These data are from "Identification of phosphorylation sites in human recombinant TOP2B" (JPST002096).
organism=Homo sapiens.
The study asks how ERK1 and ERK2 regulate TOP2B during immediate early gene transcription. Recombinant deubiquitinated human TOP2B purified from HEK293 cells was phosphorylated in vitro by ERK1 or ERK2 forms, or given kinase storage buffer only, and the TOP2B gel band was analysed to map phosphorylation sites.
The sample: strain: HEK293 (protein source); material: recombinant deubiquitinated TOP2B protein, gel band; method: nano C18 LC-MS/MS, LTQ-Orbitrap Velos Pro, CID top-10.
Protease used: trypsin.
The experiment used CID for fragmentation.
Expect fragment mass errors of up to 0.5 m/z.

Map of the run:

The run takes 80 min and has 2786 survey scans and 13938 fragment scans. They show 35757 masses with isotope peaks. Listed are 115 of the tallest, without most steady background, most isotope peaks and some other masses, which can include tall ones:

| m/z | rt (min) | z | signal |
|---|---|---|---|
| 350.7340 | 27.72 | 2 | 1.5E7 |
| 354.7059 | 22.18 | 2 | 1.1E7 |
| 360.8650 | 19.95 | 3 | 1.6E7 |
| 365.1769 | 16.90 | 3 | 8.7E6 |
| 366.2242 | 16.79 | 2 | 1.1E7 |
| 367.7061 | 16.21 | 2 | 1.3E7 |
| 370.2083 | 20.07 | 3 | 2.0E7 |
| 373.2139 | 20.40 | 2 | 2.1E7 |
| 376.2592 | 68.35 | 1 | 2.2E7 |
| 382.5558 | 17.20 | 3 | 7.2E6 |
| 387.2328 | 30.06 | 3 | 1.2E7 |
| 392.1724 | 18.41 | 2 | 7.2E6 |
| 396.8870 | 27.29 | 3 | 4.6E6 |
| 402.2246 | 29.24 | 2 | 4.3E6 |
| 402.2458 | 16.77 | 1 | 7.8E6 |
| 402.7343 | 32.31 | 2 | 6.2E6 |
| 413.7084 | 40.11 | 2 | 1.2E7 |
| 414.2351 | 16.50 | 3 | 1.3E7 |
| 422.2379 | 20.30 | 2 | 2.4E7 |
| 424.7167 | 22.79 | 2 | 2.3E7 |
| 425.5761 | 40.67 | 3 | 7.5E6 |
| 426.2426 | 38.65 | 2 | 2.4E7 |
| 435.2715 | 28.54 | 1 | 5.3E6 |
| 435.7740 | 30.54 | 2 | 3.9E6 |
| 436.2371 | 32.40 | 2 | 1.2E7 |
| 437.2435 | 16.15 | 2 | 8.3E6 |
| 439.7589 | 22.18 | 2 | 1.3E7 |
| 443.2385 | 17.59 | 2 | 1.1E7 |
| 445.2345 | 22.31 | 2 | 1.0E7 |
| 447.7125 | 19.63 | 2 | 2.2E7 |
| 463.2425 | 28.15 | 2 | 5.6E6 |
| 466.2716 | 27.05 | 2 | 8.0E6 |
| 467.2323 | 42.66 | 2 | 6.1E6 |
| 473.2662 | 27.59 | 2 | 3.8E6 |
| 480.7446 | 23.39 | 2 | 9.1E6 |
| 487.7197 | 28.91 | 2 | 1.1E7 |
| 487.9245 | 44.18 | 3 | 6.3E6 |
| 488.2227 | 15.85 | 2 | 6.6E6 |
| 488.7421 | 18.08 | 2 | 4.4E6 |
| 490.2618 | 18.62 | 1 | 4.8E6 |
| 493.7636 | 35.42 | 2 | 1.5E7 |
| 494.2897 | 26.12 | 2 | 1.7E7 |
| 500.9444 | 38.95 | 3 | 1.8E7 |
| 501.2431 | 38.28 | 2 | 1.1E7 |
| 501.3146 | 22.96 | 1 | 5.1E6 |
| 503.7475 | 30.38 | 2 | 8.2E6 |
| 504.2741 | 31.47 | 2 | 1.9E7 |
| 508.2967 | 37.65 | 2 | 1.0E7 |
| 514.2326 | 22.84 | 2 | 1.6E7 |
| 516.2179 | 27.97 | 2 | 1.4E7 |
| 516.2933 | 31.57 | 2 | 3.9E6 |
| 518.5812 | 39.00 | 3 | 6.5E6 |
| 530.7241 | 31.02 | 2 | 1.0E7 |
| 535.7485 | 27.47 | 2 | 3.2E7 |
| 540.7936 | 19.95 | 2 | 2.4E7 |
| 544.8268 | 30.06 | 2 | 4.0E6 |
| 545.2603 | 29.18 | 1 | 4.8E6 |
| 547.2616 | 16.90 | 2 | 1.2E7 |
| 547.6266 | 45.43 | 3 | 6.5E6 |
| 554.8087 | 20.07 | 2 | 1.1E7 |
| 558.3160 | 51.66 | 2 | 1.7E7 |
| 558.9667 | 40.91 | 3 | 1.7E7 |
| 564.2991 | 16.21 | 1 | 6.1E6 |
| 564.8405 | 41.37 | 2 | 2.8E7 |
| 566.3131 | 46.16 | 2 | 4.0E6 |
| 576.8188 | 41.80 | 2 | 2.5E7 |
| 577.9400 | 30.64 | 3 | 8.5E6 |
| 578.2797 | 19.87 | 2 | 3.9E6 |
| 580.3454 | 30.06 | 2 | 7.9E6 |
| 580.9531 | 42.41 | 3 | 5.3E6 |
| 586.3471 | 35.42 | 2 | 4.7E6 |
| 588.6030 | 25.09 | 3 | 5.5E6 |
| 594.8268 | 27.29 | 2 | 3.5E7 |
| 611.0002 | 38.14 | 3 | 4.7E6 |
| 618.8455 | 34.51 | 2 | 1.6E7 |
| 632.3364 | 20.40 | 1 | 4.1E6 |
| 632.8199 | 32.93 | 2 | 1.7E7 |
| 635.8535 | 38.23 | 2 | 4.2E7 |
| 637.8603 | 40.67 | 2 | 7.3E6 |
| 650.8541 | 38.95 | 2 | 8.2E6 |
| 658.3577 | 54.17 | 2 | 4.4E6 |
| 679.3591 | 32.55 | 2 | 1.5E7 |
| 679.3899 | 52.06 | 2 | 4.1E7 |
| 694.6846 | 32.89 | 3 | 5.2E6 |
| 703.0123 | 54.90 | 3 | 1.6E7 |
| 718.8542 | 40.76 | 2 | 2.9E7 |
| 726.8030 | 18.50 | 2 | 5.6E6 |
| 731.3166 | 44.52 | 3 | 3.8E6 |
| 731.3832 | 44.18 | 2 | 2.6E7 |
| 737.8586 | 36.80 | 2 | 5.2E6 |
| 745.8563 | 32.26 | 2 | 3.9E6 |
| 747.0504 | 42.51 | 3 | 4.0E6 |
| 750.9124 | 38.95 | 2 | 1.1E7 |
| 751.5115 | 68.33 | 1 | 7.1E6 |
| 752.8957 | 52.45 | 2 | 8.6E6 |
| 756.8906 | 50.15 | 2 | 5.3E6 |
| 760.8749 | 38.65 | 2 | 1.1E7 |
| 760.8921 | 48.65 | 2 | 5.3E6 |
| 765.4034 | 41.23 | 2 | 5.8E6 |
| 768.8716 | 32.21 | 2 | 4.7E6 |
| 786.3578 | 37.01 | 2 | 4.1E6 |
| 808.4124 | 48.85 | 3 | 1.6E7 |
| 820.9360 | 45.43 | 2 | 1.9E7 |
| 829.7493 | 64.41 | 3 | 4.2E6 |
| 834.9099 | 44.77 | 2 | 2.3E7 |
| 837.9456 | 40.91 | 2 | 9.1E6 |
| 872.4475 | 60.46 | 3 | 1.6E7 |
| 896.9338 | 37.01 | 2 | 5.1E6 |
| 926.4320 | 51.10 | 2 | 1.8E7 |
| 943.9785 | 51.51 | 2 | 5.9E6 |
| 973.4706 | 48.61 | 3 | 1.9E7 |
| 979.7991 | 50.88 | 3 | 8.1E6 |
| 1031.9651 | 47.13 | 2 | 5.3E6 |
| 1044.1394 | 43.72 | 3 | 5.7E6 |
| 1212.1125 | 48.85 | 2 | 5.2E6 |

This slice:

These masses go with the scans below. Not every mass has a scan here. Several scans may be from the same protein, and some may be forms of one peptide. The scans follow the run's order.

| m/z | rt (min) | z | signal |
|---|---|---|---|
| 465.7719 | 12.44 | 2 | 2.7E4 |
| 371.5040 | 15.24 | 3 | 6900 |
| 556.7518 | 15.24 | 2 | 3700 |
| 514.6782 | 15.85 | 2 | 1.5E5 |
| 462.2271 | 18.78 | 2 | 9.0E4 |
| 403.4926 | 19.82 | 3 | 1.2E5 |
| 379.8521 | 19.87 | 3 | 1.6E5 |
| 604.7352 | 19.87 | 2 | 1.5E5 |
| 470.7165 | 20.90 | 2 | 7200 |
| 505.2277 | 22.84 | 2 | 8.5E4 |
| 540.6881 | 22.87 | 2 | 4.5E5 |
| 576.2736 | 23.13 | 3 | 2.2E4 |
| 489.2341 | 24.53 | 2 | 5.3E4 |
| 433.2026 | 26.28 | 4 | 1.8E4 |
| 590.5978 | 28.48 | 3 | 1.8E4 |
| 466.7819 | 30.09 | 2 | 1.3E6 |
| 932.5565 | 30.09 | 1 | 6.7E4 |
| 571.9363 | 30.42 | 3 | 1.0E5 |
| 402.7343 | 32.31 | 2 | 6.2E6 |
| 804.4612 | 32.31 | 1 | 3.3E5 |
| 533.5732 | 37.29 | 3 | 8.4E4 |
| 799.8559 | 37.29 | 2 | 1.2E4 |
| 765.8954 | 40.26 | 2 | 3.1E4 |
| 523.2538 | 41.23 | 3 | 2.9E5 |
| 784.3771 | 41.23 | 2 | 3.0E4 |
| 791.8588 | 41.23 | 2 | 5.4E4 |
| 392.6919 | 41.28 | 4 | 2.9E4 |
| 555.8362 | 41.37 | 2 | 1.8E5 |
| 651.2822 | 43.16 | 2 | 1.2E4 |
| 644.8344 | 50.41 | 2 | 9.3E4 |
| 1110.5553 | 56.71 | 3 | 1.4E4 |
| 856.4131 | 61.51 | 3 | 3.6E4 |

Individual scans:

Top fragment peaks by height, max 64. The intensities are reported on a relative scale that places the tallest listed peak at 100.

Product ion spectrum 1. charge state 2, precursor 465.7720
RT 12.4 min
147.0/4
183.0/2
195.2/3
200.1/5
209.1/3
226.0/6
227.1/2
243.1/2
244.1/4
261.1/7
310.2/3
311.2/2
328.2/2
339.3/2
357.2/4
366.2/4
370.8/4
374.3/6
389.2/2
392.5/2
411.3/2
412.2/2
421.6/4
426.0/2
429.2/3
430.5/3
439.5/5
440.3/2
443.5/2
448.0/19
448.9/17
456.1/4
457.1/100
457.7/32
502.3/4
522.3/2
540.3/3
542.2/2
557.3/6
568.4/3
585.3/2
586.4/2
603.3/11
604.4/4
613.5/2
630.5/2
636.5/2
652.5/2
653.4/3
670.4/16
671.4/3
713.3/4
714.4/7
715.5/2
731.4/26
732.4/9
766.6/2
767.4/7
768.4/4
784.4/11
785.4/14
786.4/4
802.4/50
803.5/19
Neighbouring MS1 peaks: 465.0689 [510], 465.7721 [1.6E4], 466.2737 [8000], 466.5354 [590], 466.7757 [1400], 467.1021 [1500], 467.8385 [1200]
Peak identities:
* 457.1 = parent-H2O^2
* 802.4 = y_7
* 457.7 = parent-NH3^2
* 731.4 = y_6
* 803.5 = y_7 iso1
* 670.4 = b_6
* 785.4 = y_7-NH3
* 784.4 = b_7
* 603.3 = y_5
* 732.4 = y_6 iso1
* 767.4 = b_7-NH3
* 261.1 = y_2
* 714.4 = y_6-NH3
* 557.3 = b_5
* 374.3 = y_3
* 200.1 = b_2
* 244.1 = y_2-NH3
* 786.4 = y_7-NH3 iso1
* 768.4 = b_7-NH3 iso1
* 502.3 = y_4
* 147.0 = y_1
* 604.4 = y_5 iso1
* 366.2 = y_6^2
* 713.3 = y_6-H2O
* 653.4 = b_6-NH3
* 540.3 = b_5-NH3
* 671.4 = b_6 iso1
* 429.2 = b_4
* 310.2 = b_3-H2O
* 652.5 = b_6-H2O
* 412.2 = b_4-NH3
* 328.2 = b_3
* 585.3 = y_5-H2O
* 411.3 = b_4-H2O
* 715.5 = y_6-NH3 iso1
Possible identities:
- KAQTQLNK	confident, 99%
Protein: DNA topoisomerase 2-beta (TOP2B, Q02880)

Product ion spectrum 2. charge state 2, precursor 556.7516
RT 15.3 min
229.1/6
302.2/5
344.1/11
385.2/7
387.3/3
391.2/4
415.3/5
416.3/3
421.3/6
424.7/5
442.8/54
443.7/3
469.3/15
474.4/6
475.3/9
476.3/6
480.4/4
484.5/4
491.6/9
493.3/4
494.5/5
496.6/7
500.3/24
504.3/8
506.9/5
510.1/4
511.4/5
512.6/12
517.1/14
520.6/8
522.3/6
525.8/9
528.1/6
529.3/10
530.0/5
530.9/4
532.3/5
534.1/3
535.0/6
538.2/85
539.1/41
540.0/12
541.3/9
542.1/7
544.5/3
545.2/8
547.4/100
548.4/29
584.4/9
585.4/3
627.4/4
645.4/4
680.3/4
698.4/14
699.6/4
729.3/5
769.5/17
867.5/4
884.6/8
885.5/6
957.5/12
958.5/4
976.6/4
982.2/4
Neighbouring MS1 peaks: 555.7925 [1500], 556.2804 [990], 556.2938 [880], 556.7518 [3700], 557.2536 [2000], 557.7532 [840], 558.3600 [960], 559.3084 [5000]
Peak identities:
* 547.4 = parent-H2O^2
* 442.8 = y_9^2
* 500.3 = y_10^2
* 769.5 = y_8
* 469.3 = y_5
* 698.4 = y_7
* 957.5 = b_10
* 344.1 = b_3
* 529.3 = b_5
* 584.4 = y_6
* 884.6 = y_9
* 385.2 = y_8^2
* 229.1 = b_2
* 511.4 = b_5-H2O
* 415.3 = b_4
* 958.5 = b_10 iso1
* 627.4 = b_6-NH3
* 680.3 = y_7-H2O
* 387.3 = a_4
* 585.4 = y_6 iso1
Possible identities:
- LDDANDAGGKH	confident, 99%
Protein: DNA topoisomerase 2-beta (TOP2B, Q02880)

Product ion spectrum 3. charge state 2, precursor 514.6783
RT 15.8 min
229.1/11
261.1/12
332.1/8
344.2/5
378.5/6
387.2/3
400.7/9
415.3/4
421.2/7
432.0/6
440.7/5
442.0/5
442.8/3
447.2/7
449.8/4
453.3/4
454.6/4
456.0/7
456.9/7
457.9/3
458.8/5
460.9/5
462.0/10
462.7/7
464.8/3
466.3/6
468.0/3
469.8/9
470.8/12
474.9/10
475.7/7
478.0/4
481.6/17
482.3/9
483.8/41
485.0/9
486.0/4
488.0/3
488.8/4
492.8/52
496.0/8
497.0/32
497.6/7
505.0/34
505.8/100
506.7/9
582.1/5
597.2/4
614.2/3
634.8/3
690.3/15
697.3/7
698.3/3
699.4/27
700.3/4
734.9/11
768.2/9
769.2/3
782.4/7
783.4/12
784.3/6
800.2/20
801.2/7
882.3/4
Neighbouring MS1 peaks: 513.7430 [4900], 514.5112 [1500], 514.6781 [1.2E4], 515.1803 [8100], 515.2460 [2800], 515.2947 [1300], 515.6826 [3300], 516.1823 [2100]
Peak identities: no ion series assigned
Possible identities: not identified

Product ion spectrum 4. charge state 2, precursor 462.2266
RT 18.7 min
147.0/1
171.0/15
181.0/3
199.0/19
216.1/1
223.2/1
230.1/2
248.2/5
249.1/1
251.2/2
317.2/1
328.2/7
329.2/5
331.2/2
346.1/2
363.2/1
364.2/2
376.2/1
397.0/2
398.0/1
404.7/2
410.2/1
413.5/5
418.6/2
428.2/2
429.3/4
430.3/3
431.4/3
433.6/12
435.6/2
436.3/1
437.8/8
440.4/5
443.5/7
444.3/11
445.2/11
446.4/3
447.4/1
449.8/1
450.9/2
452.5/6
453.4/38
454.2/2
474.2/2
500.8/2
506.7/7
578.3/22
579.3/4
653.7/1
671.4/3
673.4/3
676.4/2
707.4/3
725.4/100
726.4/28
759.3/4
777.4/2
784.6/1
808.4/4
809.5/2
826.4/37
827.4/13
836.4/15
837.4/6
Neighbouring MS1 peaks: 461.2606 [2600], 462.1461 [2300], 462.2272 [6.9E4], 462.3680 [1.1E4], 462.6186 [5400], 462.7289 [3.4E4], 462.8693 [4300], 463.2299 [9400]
Peak identities:
* 725.4 = y_6
* 453.4 = parent-H2O^2
* 826.4 = y_7
* 726.4 = y_6 iso1
* 578.3 = y_5
* 199.0 = b_2
* 171.0 = a_2
* 827.4 = y_7 iso1
* 328.2 = b_3-H2O
* 248.2 = y_2
* 759.3 = b_7-H2O
* 579.3 = y_5 iso1
* 808.4 = y_7-H2O
* 181.0 = b_2-H2O
* 707.4 = y_6-H2O
* 676.4 = b_6
* 346.1 = b_3
Possible identities:
- PTFDSQTK	confident, 99%
Protein: DNA topoisomerase 2-beta (TOP2B, Q02880) (or a close relative)

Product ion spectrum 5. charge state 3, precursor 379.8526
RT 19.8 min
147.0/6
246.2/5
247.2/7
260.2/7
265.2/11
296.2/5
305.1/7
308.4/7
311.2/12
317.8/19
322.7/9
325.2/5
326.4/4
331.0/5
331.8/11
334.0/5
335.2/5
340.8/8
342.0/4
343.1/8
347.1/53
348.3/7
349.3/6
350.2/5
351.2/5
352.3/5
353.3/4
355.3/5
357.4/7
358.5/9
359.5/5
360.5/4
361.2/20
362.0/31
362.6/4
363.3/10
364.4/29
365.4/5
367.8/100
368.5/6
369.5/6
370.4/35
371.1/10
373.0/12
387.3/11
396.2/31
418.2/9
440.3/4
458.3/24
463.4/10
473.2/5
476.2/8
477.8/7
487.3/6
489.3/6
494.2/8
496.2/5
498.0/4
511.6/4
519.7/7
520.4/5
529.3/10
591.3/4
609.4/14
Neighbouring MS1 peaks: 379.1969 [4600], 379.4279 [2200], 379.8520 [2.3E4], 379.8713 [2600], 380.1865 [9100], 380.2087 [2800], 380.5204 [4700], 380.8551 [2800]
Peak identities:
* 347.1 = y_3
* 396.2 = b_7^2
* 458.3 = y_4
* 361.2 = b_3-H2O
* 609.4 = b_5
* 331.8 = b_6-H2O^2
* 265.2 = y_5^2
* 387.3 = b_7-H2O^2
* 529.3 = y_5
* 322.7 = y_6^2
* 340.8 = b_6^2
* 494.2 = b_4
* 476.2 = b_4-H2O
* 260.2 = y_2
* 147.0 = y_1
* 351.2 = a_3
Possible identities:
- KSYDDAE[Dehydrated]SLK	fairly confident, 85%
Protein: DNA topoisomerase 2-beta (TOP2B, Q02880)

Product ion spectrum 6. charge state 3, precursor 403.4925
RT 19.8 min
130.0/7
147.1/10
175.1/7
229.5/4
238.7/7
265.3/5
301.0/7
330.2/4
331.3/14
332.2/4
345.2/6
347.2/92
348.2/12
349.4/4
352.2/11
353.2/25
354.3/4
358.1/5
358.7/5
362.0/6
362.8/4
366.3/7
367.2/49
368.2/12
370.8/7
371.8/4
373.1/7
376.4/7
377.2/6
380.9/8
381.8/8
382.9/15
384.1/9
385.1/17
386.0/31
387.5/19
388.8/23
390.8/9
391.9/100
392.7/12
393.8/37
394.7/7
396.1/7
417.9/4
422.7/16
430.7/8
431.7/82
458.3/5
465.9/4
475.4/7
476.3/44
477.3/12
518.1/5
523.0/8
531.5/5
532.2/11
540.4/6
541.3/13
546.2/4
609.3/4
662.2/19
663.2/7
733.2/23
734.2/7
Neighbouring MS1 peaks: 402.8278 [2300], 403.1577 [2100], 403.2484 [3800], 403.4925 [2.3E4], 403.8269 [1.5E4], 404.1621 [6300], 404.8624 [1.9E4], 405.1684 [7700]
Compared with scan 5, the neutral mass is about 70.92 Da heavier. The peaks in common include scan 5's y_1 and y_3. Moved by the same mass, divided by the ion's charge: that scan's b_7^2 to 431.7.
Peak identities:
* 347.2 = y_3
* 431.7 = b_7^2
* 367.2 = b_6^2
* 476.3 = y_4
* 733.2 = b_6
* 662.2 = b_5 or y_6
* 422.7 = b_7-H2O^2
* 477.3 = y_4 iso1
* 147.1 = y_1
* 734.2 = b_6 iso1
* 458.3 = y_4-H2O
* 330.2 = y_3-NH3
Possible identities:
- KSYDDAESLK with an iron(III) ion in place of three protons (+52.911 Da); the site is not settled	fairly confident, 90%
Protein: DNA topoisomerase 2-beta (TOP2B, Q02880)

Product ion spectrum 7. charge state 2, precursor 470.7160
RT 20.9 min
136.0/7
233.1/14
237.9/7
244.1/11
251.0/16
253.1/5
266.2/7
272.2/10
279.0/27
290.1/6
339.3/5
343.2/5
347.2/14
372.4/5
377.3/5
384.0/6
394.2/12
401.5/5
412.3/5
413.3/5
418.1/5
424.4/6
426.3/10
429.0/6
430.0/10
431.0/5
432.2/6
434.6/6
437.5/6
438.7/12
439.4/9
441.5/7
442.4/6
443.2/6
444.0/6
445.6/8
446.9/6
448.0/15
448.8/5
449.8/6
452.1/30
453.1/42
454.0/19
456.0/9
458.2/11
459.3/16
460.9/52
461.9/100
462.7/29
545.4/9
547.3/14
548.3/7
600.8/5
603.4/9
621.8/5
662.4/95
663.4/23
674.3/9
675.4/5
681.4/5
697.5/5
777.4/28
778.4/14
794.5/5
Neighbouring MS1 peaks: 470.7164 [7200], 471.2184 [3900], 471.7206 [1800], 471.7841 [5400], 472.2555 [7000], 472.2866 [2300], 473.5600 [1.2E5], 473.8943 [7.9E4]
Peak identities:
* 461.9 = parent-H2O^2
* 662.4 = y_6
* 777.4 = y_7
* 279.0 = b_2
* 663.4 = y_6 iso1
* 251.0 = a_2
* 459.3 = y_4-NH3
* 347.2 = y_3
* 547.3 = y_5
* 778.4 = y_7 iso1
* 394.2 = b_3
* 794.5 = b_7
Possible identities:
- YDDAESLK	confident, 99%
Protein: DNA topoisomerase 2-beta (TOP2B, Q02880)

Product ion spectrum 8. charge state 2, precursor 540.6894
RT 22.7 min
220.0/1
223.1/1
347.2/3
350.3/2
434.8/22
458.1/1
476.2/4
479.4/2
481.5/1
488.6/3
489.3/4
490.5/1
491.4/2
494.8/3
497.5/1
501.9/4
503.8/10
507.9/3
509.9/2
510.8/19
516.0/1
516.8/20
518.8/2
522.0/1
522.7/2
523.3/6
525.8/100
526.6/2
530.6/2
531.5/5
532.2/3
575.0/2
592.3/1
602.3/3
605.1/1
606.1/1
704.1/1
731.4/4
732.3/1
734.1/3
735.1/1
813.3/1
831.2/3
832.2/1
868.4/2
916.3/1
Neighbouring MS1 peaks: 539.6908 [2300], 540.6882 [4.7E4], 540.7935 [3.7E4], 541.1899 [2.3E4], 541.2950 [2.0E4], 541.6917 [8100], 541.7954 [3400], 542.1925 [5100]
Peak identities:
* 476.2 = y_4
* 347.2 = y_3
* 734.1 = b_6
* 735.1 = b_6 iso1
Possible identities:
- SYDDAESLK plus an iron(III) ion in place of three protons (+52.911 Da), site not determined	tentative, 40%
Protein: DNA topoisomerase 2-beta (TOP2B, Q02880), if the peptide is right

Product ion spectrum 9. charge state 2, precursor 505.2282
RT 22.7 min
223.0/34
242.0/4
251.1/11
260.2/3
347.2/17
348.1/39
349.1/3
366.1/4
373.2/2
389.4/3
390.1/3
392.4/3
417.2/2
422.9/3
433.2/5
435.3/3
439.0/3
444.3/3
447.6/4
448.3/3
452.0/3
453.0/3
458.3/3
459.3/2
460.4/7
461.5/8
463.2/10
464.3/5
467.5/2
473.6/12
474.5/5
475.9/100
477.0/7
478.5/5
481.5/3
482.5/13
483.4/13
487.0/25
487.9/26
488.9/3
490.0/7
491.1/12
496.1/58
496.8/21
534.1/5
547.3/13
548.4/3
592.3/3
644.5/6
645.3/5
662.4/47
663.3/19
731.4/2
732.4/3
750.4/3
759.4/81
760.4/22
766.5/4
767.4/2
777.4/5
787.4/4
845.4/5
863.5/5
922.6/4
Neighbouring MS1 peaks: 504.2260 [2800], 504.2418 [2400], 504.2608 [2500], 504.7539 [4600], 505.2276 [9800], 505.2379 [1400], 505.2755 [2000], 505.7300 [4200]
Peak identities:
* 759.4 = y_7
* 496.1 = parent-H2O^2
* 348.1 = b_3-H2O
* 223.0 = a_2
* 760.4 = y_7 iso1
* 347.2 = y_3
* 547.3 = y_5
* 251.1 = b_2
* 463.2 = b_4
* 863.5 = b_8
* 845.4 = b_8-H2O
* 534.1 = b_5
* 366.1 = b_3
* 458.3 = y_4-H2O
* 750.4 = b_7
* 260.2 = y_2
* 548.4 = y_5 iso1
Possible identities:
- SYDD[Dehydrated]AESLK	tentative, 45%
- SYD[Dehydrated]DAESLK	tentative, 40%
The fragments leave the site open.
Protein: DNA topoisomerase 2-beta (TOP2B, Q02880)

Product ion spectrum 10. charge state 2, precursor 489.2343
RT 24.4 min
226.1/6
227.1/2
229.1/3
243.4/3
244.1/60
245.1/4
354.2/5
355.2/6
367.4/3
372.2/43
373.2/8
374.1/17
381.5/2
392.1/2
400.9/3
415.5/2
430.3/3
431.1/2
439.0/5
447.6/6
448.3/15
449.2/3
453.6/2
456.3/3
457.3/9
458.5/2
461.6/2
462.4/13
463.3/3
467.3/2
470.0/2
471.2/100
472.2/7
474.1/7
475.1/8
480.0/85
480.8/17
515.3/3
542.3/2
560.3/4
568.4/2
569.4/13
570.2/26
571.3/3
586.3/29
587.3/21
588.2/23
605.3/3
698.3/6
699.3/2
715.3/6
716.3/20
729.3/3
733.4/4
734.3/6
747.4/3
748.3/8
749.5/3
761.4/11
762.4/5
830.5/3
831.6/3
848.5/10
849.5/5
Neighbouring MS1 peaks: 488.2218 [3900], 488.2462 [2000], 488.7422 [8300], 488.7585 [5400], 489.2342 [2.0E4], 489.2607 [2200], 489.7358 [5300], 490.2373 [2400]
Peak identities:
* 480.0 = parent-H2O^2
* 244.1 = y_2
* 372.2 = y_3
* 586.3 = y_5
* 588.2 = b_5-H2O
* 716.3 = b_6-H2O or y_6-NH3
* 374.1 = b_3-H2O
* 569.4 = y_5-NH3
* 848.5 = y_7
* 373.2 = y_3 iso1
* 475.1 = b_4-H2O
* 226.1 = y_2-H2O
* 734.3 = b_6
* 715.3 = y_6-H2O
* 355.2 = y_3-NH3
* 354.2 = y_3-H2O
* 849.5 = y_7 iso1
* 733.4 = y_6
* 467.3 = y_4-H2O
* 392.1 = b_3
Possible identities:
- EN[Deamidated]M[Oxidation]TLQPK	confident, 98%
Protein: DNA topoisomerase 2-beta (TOP2B, Q02880) (or a close relative)

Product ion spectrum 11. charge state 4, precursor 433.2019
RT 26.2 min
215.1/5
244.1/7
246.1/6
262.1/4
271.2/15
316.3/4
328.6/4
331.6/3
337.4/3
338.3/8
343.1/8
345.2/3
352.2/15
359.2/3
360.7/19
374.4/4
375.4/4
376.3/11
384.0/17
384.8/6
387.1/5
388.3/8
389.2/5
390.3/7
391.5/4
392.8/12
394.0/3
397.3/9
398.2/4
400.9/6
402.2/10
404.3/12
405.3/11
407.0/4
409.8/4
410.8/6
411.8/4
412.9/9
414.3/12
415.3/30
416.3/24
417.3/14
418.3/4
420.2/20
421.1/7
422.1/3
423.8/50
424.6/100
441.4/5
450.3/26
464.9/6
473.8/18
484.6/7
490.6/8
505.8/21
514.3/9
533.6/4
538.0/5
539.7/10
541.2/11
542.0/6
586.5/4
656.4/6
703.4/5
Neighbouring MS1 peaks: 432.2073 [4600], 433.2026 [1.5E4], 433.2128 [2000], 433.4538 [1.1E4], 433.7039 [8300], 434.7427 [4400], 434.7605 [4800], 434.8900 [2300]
Peak identities:
* 450.3 = y_8^2
* 473.8 = b_8^2
* 271.2 = y_5^2
* 392.8 = y_7^2
* 541.2 = y_5
* 397.3 = y_3
* 514.3 = y_9^2
* 656.4 = y_6
* 703.4 = b_6
Possible identities:
- IM[Oxidation]IMT[Dehydrated]DQDQDGSHIK	doubtful, 35%
- IM[Oxidation]IMTD[Dehydrated]QDQDGSHIK	doubtful, 35%
- IMIM[Oxidation]T[Dehydrated]DQDQDGSHIK	doubtful, 15%
The fragments leave the site open.
Protein: DNA topoisomerase 2-beta (TOP2B, Q02880) (or a close relative)

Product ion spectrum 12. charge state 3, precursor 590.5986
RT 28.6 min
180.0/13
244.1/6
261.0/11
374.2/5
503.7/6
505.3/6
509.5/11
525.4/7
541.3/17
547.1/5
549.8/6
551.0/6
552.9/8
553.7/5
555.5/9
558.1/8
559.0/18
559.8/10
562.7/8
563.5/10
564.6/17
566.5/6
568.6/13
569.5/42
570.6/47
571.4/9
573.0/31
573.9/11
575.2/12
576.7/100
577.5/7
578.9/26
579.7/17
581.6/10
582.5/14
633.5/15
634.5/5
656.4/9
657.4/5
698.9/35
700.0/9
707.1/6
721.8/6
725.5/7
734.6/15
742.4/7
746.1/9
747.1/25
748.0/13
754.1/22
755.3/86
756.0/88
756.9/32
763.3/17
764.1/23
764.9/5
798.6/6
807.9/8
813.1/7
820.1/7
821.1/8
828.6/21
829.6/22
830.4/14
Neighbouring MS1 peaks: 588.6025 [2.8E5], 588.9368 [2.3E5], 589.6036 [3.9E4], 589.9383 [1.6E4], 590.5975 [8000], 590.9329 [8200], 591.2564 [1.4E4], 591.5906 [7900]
Peak identities: no ion series assigned
Possible identities: unknown

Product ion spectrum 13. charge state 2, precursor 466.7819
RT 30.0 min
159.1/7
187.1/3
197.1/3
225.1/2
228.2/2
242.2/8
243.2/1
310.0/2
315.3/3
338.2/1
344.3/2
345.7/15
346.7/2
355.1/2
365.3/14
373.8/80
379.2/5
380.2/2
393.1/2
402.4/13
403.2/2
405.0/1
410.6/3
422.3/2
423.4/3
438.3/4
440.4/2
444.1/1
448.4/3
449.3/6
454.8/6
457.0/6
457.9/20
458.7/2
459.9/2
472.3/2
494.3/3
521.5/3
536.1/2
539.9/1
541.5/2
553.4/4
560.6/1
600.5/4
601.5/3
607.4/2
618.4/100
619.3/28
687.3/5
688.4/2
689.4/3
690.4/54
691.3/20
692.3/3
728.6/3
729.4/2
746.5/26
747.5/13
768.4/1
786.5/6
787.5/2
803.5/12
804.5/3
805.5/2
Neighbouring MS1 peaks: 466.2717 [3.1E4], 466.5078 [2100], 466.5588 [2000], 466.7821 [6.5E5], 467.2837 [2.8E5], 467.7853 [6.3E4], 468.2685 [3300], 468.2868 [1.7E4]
Peak identities:
* 618.4 = y_5
* 373.8 = y_6^2
* 619.3 = y_5 iso1
* 746.5 = y_6
* 457.9 = parent-H2O^2
* 747.5 = y_6 iso1
* 159.1 = a_2
* 786.5 = b_7
* 687.3 = b_6
* 423.4 = y_7^2
* 187.1 = b_2
* 315.3 = b_3
* 688.4 = b_6 iso1
* 787.5 = b_7 iso1
Possible identities:
- SVKPFQVK	confident, 99%
Protein: DNA topoisomerase 2-beta (TOP2B, Q02880)

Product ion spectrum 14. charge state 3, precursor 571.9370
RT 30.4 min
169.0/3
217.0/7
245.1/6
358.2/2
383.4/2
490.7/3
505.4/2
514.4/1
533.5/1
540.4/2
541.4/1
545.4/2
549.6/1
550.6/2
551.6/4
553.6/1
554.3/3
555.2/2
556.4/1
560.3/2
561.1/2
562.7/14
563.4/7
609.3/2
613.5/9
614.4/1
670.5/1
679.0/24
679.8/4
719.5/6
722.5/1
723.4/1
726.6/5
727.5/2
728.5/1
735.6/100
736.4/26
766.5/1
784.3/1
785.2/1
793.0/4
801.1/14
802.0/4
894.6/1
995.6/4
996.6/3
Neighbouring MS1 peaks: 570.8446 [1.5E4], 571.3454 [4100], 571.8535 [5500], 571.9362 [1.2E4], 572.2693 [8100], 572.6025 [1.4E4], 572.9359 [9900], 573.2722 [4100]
Peak identities:
* 735.6 = y_13^2
* 679.0 = y_12^2
* 562.7 = y_10^2
* 801.1 = y_14^2
* 613.5 = y_11^2
* 217.0 = a_2
* 245.1 = b_2
* 490.7 = y_13^3
Possible identities:
- IMIMTDQDQD[Dehydrated]GSHIK	tentative, 40%
- IMIMT[Dehydrated]DQDQDGSHIK	doubtful, 20%
- IMIMTD[Dehydrated]QDQDGSHIK	doubtful, 15%
- IMIMTDQD[Dehydrated]QDGSHIK	doubtful, 10%
The fragments leave the site open.
Protein: DNA topoisomerase 2-beta (TOP2B, Q02880) (or a close relative)

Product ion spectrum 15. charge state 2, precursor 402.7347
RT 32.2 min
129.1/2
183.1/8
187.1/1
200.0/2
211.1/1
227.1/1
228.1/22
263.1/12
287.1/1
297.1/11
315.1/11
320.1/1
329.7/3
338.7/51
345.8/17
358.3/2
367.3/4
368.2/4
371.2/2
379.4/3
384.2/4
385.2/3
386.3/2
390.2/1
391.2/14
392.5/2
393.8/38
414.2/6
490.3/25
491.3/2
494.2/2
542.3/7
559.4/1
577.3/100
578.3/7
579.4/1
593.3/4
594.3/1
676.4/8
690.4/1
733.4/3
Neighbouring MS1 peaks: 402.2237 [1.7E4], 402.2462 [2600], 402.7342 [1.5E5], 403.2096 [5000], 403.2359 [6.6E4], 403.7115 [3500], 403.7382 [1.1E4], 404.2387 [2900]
Peak identities:
* 577.3 = y_5
* 338.7 = y_6^2
* 393.8 = parent-H2O^2
* 490.3 = y_4
* 228.1 = b_3
* 391.2 = y_3
* 263.1 = y_2
* 297.1 = b_4-H2O
* 315.1 = b_4
* 676.4 = y_6
* 542.3 = b_6
* 578.3 = y_5 iso1
* 414.2 = b_5
* 367.3 = y_7^2
* 733.4 = y_7
* 129.1 = b_2
* 200.0 = a_3
* 491.3 = y_4 iso1
Possible identities:
- AGVSVKPF	confident, 99%
Protein: DNA topoisomerase 2-beta (TOP2B, Q02880)

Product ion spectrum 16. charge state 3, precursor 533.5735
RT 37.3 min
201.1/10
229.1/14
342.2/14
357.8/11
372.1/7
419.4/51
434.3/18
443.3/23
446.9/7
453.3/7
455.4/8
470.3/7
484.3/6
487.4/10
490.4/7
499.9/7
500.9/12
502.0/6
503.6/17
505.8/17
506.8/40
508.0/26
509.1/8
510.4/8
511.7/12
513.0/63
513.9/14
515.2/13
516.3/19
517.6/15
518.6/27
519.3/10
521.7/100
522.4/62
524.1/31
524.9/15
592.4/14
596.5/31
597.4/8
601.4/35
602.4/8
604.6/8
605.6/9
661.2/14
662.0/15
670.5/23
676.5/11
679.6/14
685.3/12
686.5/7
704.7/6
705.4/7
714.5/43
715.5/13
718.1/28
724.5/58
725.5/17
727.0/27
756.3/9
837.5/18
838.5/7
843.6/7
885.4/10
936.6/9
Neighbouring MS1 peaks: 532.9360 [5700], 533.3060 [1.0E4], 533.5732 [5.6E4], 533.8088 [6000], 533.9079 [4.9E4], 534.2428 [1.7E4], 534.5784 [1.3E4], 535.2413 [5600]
Peak identities:
* 714.5 = y_6
* 601.4 = y_5
* 727.0 = b_12^2 or y_12-H2O^2
* 670.5 = b_11^2 or y_11-H2O^2
* 443.3 = b_7^2
* 434.3 = b_7-H2O^2
* 679.6 = y_11^2
* 515.2 = y_9^2
* 715.5 = y_6 iso1
* 685.3 = b_5
* 357.8 = y_6^2
* 885.4 = b_7
* 487.4 = y_4
* 756.3 = b_6
* 602.4 = y_5 iso1
* 604.6 = b_10-H2O^2
* 470.3 = y_4-NH3
* 372.1 = b_3-NH3
* 843.6 = y_7
* 499.9 = b_8^2
Possible identities:
- QIM[Oxidation]ENAEINNIIK, carrying an iron(III) ion in place of three protons (+52.911 Da) at an undetermined site	fairly confident, 90%
Protein: DNA topoisomerase 2-beta (TOP2B, Q02880) (or a close relative)

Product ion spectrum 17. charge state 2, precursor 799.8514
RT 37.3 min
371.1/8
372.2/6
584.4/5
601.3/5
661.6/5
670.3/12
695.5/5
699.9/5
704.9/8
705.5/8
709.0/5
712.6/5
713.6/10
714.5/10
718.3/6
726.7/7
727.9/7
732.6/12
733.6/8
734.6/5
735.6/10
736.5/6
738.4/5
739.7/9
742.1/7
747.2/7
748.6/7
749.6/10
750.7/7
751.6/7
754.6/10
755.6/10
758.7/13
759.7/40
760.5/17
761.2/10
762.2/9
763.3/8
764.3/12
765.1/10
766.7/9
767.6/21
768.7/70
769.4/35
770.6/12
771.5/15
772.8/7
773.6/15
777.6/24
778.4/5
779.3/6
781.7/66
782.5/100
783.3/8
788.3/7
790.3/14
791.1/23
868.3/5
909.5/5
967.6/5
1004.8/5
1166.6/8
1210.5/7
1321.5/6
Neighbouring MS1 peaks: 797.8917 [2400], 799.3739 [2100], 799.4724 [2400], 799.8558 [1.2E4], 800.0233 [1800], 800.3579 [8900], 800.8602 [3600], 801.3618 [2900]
Peak identities:
* 791.1 = parent-H2O^2
* 371.1 = b_3-H2O
* 1210.5 = y_10
* 1321.5 = b_11-H2O
* 584.4 = y_5-NH3
* 601.3 = y_5
* 868.3 = b_7-NH3
Possible identities:
- QIM[Oxidation]ENAEINNIIK, carrying an iron(III) ion in place of three protons (+52.911 Da) at an undetermined site	tentative, 40%
Protein: DNA topoisomerase 2-beta (TOP2B, Q02880) (or a close relative), if the peptide is right

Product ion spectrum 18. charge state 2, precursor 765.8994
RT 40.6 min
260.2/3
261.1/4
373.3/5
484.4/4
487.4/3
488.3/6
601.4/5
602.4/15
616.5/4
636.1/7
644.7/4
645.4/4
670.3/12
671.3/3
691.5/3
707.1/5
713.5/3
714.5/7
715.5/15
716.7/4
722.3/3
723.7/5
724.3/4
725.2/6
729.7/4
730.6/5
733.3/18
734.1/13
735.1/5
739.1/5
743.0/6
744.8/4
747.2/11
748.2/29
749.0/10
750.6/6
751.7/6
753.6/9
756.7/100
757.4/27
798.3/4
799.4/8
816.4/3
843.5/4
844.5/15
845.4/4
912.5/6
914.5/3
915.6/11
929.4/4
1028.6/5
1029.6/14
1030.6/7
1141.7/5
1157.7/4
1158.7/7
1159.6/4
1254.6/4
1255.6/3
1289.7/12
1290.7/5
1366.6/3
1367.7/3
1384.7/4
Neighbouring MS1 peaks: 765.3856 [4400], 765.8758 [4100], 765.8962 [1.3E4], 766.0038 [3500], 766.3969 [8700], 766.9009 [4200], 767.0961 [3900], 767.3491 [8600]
Peak identities:
* 756.7 = parent-H2O^2
* 602.4 = y_5
* 844.5 = y_7
* 715.5 = y_6
* 1029.6 = y_9
* 670.3 = b_6-NH3
* 1289.7 = y_11
* 915.6 = y_8
* 799.4 = b_7-NH3
* 1030.6 = y_9 iso1
* 912.5 = b_8-NH3
* 488.3 = y_4
* 1290.7 = y_11 iso1
* 645.4 = y_11^2
* 716.7 = y_6 iso1
* 929.4 = b_8
* 1384.7 = b_12
* 484.4 = b_4-H2O
* 1254.6 = b_11-NH3
* 845.4 = y_7 iso1
* 616.5 = b_5
* 260.2 = y_2
* 1255.6 = b_11-NH3 iso1
* 671.3 = b_6-NH3 iso1
* 1367.7 = b_12-NH3
* 816.4 = b_7
Possible identities:
- QIMENAEINN[Deamidated]IIK	leaning, 70%
- QIMENAEIN[Deamidated]NIIK	doubtful, 25%
The fragments leave the site open.
Protein: DNA topoisomerase 2-beta (TOP2B, Q02880) (or a close relative)

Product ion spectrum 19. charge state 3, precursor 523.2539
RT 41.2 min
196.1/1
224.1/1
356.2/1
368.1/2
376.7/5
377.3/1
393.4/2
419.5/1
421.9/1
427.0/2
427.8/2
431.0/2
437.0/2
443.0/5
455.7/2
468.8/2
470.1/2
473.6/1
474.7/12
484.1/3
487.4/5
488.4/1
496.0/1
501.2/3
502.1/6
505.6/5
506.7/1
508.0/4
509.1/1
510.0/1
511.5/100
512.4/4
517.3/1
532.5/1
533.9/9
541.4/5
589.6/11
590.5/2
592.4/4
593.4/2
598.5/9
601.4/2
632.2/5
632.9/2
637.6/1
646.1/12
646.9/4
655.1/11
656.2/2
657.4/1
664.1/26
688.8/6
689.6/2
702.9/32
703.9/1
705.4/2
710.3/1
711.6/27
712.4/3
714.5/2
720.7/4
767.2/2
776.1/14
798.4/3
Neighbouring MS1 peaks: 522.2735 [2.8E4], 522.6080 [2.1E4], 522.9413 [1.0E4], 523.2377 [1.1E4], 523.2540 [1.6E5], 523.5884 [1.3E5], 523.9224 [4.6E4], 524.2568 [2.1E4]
Against scan 16, this peptide measures about 30.96 Da lighter. Shared peaks include that scan's y_4 and y_5. Moved by the same mass, divided by the ion's charge: scan 16's b_7^2 to 427.8, y_11^2 to 664.1.
Peak identities:
* 711.6 = b_12^2 or y_12-H2O^2
* 664.1 = y_11^2
* 655.1 = b_11^2 or y_11-H2O^2
* 598.5 = y_10^2 or b_10^2
* 533.9 = y_9^2
* 502.1 = b_4
* 541.4 = b_9^2
* 487.4 = y_4
* 427.8 = b_7^2
* 601.4 = y_5
* 488.4 = y_4 iso1
Possible identities:
- QIMENAEINNIIK + a calcium ion in place of two protons (+37.947 Da) (site open)	fairly confident, 90%
Protein: DNA topoisomerase 2-beta (TOP2B, Q02880) (or a close relative)

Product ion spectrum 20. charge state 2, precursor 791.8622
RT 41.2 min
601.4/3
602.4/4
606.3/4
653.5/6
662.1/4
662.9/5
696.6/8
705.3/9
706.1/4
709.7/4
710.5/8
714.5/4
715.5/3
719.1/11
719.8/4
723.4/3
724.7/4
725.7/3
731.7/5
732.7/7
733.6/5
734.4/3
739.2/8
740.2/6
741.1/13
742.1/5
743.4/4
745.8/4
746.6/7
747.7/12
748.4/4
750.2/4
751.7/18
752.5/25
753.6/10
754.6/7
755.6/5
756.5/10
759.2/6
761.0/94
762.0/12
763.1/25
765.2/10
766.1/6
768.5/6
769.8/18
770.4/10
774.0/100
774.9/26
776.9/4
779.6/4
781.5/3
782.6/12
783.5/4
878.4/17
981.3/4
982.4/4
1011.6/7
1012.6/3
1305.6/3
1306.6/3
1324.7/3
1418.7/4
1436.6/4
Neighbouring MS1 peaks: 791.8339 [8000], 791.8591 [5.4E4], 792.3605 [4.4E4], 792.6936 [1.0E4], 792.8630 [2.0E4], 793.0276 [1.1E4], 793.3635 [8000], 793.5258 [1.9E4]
Peak identities:
* 1011.6 = y_9-NH3
* 982.4 = b_8
* 1418.7 = b_12-H2O
* 714.5 = y_6
* 601.4 = y_5
* 1305.6 = b_11-H2O
* 1012.6 = y_9-NH3 iso1
Possible identities:
- QIMENAEINNIIK, carrying an iron(III) ion in place of three protons (+52.911 Da) at an undetermined site	tentative, 40%
Protein: DNA topoisomerase 2-beta (TOP2B, Q02880) (or a close relative), if the peptide is right

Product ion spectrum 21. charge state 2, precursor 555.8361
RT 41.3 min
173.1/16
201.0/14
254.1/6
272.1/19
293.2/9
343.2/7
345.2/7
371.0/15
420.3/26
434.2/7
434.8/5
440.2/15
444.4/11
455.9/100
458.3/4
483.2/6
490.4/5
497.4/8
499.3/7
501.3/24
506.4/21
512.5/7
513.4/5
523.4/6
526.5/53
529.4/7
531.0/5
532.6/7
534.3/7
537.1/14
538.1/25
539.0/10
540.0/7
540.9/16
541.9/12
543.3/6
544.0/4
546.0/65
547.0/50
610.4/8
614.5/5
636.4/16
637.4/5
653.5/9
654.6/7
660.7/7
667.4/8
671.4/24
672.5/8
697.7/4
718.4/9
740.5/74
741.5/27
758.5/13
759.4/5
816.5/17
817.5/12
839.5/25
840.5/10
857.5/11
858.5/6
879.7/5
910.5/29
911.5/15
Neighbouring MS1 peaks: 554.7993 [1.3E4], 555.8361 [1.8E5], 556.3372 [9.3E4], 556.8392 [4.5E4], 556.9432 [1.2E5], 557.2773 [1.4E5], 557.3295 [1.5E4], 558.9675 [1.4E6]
Peak identities:
* 455.9 = y_10^2
* 740.5 = y_8
* 910.5 = y_10
* 741.5 = y_8 iso1
* 420.3 = y_9^2
* 839.5 = y_9
* 671.4 = y_7
* 501.3 = y_5
* 272.1 = b_3
* 173.1 = a_2
* 440.2 = b_5
* 371.0 = y_8^2
* 911.5 = y_10 iso1
* 201.0 = b_2
* 444.4 = y_4
* 840.5 = y_9 iso1
* 497.4 = b_6
* 667.4 = b_8
* 672.5 = y_7 iso1
* 610.4 = b_7
* 343.2 = a_4
* 345.2 = y_3
* 254.1 = b_3-H2O
* 483.2 = y_5-H2O
* 614.5 = y_6
Possible identities:
- SLAVS[Dehydrated]GLGVIGR	fairly confident, 90%
Protein: DNA topoisomerase 2-beta (TOP2B, Q02880)

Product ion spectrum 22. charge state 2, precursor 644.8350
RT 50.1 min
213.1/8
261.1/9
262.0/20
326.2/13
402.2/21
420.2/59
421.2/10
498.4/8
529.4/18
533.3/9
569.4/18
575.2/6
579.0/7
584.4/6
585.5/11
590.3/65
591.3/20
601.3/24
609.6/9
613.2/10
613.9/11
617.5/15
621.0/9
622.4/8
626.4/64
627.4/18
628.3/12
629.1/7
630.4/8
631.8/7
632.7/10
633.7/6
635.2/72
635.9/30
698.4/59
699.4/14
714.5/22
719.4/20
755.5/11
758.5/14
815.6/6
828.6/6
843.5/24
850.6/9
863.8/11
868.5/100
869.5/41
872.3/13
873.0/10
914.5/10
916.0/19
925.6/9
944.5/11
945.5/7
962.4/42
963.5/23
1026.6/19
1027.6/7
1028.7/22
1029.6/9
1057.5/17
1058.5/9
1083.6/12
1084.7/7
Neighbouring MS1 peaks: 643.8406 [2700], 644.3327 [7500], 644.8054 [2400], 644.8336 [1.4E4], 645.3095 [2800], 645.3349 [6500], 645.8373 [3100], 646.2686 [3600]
Against scan 16, this peptide measures about 310.04 Da lighter. Recurring here: scan 16's y_5, y_6 and y_7. Moved by the same mass: scan 16's b_7 to 575.2 (b_5 here).
Peak identities:
* 635.9 = parent-H2O^2
* 601.3 = y_5
* 843.5 = y_7
* 1028.7 = y_9
* 714.5 = y_6
* 914.5 = y_8
* 261.1 = b_2
* 575.2 = b_5
* 584.4 = y_5-NH3
Possible identities:
- MENAEINNIIK	fairly confident, 90%
Protein: DNA topoisomerase 2-beta (TOP2B, Q02880) (or a close relative)

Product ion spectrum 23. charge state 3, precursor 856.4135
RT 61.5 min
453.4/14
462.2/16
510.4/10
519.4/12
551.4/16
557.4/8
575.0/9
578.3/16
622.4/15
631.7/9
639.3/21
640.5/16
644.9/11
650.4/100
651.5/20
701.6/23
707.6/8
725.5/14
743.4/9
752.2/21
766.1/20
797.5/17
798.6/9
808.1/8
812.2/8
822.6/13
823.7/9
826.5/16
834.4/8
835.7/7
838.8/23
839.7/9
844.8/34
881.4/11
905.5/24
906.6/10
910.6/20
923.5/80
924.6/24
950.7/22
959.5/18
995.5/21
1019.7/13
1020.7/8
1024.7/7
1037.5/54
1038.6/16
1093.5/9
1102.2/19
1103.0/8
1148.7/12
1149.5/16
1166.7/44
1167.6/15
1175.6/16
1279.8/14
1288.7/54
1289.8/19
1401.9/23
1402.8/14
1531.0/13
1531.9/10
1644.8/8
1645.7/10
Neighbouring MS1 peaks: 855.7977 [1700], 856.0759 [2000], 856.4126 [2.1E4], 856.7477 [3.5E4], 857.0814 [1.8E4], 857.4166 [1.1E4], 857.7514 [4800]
Relative to scan 4, the neutral mass is about 1643.78 Da heavier. Recurring here: that scan's y_5, y_6 and y_7.
Peak identities:
* 650.4 = b_5
* 923.5 = y_8
* 1037.5 = y_9
* 1288.7 = b_10
* 1166.7 = y_10
* 924.6 = y_8 iso1
* 905.5 = y_8-H2O
* 1401.9 = b_11
* 701.6 = b_11^2
* 995.5 = b_16^2
* 910.6 = b_7
* 766.1 = b_12^2
* 651.5 = b_5 iso1
* 1102.2 = y_18^2
* 1289.8 = b_10 iso1
* 959.5 = y_16^2
* 797.5 = b_6
* 1175.6 = b_9
* 826.5 = y_7
* 1038.6 = y_9 iso1
* 551.4 = b_4
* 578.3 = y_5
* 1167.6 = y_10 iso1
* 622.4 = a_5
* 725.5 = y_6
* 1279.8 = y_11
* 1402.8 = b_11 iso1
* 1531.0 = b_12
* 1019.7 = y_9-H2O
* 1148.7 = y_10-H2O
* 519.4 = y_9^2
* 644.9 = b_10^2
* 1645.7 = b_13 iso1
* 1531.9 = b_12 iso1
* 575.0 = y_10-H2O^2
* 798.6 = b_6 iso1
* 1644.8 = b_13
* 1020.7 = y_9-H2O iso1
* 707.6 = y_6-H2O
* 1024.7 = b_8
Possible identities:
- NHIWVFINC[Trioxidation]LIENPTFDSQTK	fairly confident, 90%
Protein: DNA topoisomerase 2-beta (TOP2B, Q02880)

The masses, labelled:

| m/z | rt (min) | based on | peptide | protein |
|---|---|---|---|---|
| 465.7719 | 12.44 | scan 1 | KAQTQLNK | TOP2B |
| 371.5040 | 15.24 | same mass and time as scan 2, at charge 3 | LDDANDAGGKH | TOP2B |
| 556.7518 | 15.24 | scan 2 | LDDANDAGGKH | TOP2B |
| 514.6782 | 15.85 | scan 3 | no label | - |
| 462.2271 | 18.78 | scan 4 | PTFDSQTK | TOP2B (or a close relative) |
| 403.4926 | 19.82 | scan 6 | KSYDDAESLK with an iron(III) ion in place of three protons (+52.911 Da) (unlocalised) | TOP2B |
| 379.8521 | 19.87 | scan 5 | KSYDDAE[Dehydrated]SLK | TOP2B |
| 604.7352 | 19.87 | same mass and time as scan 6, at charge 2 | KSYDDAESLK with an iron(III) ion in place of three protons (+52.911 Da) (unlocalised) | TOP2B |
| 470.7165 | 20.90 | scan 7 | YDDAESLK | TOP2B |
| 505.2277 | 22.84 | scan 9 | SYDD[Dehydrated]AESLK (site uncertain) | TOP2B |
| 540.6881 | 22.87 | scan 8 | SYDDAESLK with an iron(III) ion in place of three protons (+52.911 Da); the site is not settled (only a guess) | TOP2B, if the peptide is right |
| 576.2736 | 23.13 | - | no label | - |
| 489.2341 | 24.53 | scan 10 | EN[Deamidated]M[Oxidation]TLQPK | TOP2B (or a close relative) |
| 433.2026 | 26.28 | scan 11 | IM[Oxidation]IMT[Dehydrated]DQDQDGSHIK (site uncertain) | TOP2B (or a close relative) |
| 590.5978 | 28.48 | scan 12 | no label | - |
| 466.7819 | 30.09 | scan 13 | SVKPFQVK | TOP2B |
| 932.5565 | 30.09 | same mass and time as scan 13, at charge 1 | SVKPFQVK | TOP2B |
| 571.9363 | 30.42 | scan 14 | IMIMTDQDQD[Dehydrated]GSHIK (site uncertain) | TOP2B (or a close relative) |
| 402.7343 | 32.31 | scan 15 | AGVSVKPF | TOP2B |
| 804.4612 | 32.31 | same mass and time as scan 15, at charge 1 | AGVSVKPF | TOP2B |
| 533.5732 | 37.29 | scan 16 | QIM[Oxidation]ENAEINNIIK with an iron(III) ion in place of three protons (+52.911 Da); the site is not settled | TOP2B (or a close relative) |
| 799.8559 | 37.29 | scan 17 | QIM[Oxidation]ENAEINNIIK with an iron(III) ion in place of three protons (+52.911 Da) (unlocalised) (only a guess) | TOP2B (or a close relative), if the peptide is right |
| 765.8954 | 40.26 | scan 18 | QIMENAEINN[Deamidated]IIK (site uncertain) | TOP2B (or a close relative) |
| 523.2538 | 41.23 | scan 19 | QIMENAEINNIIK + a calcium ion in place of two protons (+37.947 Da) (site open) | TOP2B (or a close relative) |
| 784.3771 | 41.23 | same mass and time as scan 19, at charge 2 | QIMENAEINNIIK plus a calcium ion in place of two protons (+37.947 Da), site not determined | TOP2B (or a close relative) |
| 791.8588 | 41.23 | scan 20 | QIMENAEINNIIK and an iron(III) ion in place of three protons (+52.911 Da), position not fixed by the fragments (only a guess) | TOP2B (or a close relative), if the peptide is right |
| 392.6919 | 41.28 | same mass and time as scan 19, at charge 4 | QIMENAEINNIIK plus a calcium ion in place of two protons (+37.947 Da), site not determined | TOP2B (or a close relative) |
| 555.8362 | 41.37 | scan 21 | SLAVS[Dehydrated]GLGVIGR | TOP2B |
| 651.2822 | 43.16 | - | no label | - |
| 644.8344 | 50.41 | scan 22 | MENAEINNIIK | TOP2B (or a close relative) |
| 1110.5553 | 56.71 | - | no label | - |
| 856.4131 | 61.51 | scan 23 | NHIWVFINC[Trioxidation]LIENPTFDSQTK | TOP2B |

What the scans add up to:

- Scans 1, 2, 4, 5, 6, 7, 9, 10, 11, 13, 14, 15, 16, 18, 19, 21, 22 and 23: 14 peptides of DNA topoisomerase 2-beta (TOP2B, Q02880). These scans cover residues 368-407, 439-446, 462-472, 488-499, 521-533, 541-550 and 557-571 of its 1626 residues. 5 of the peptides could also come from a close relative. Scans 8, 17 and 20 may belong here too.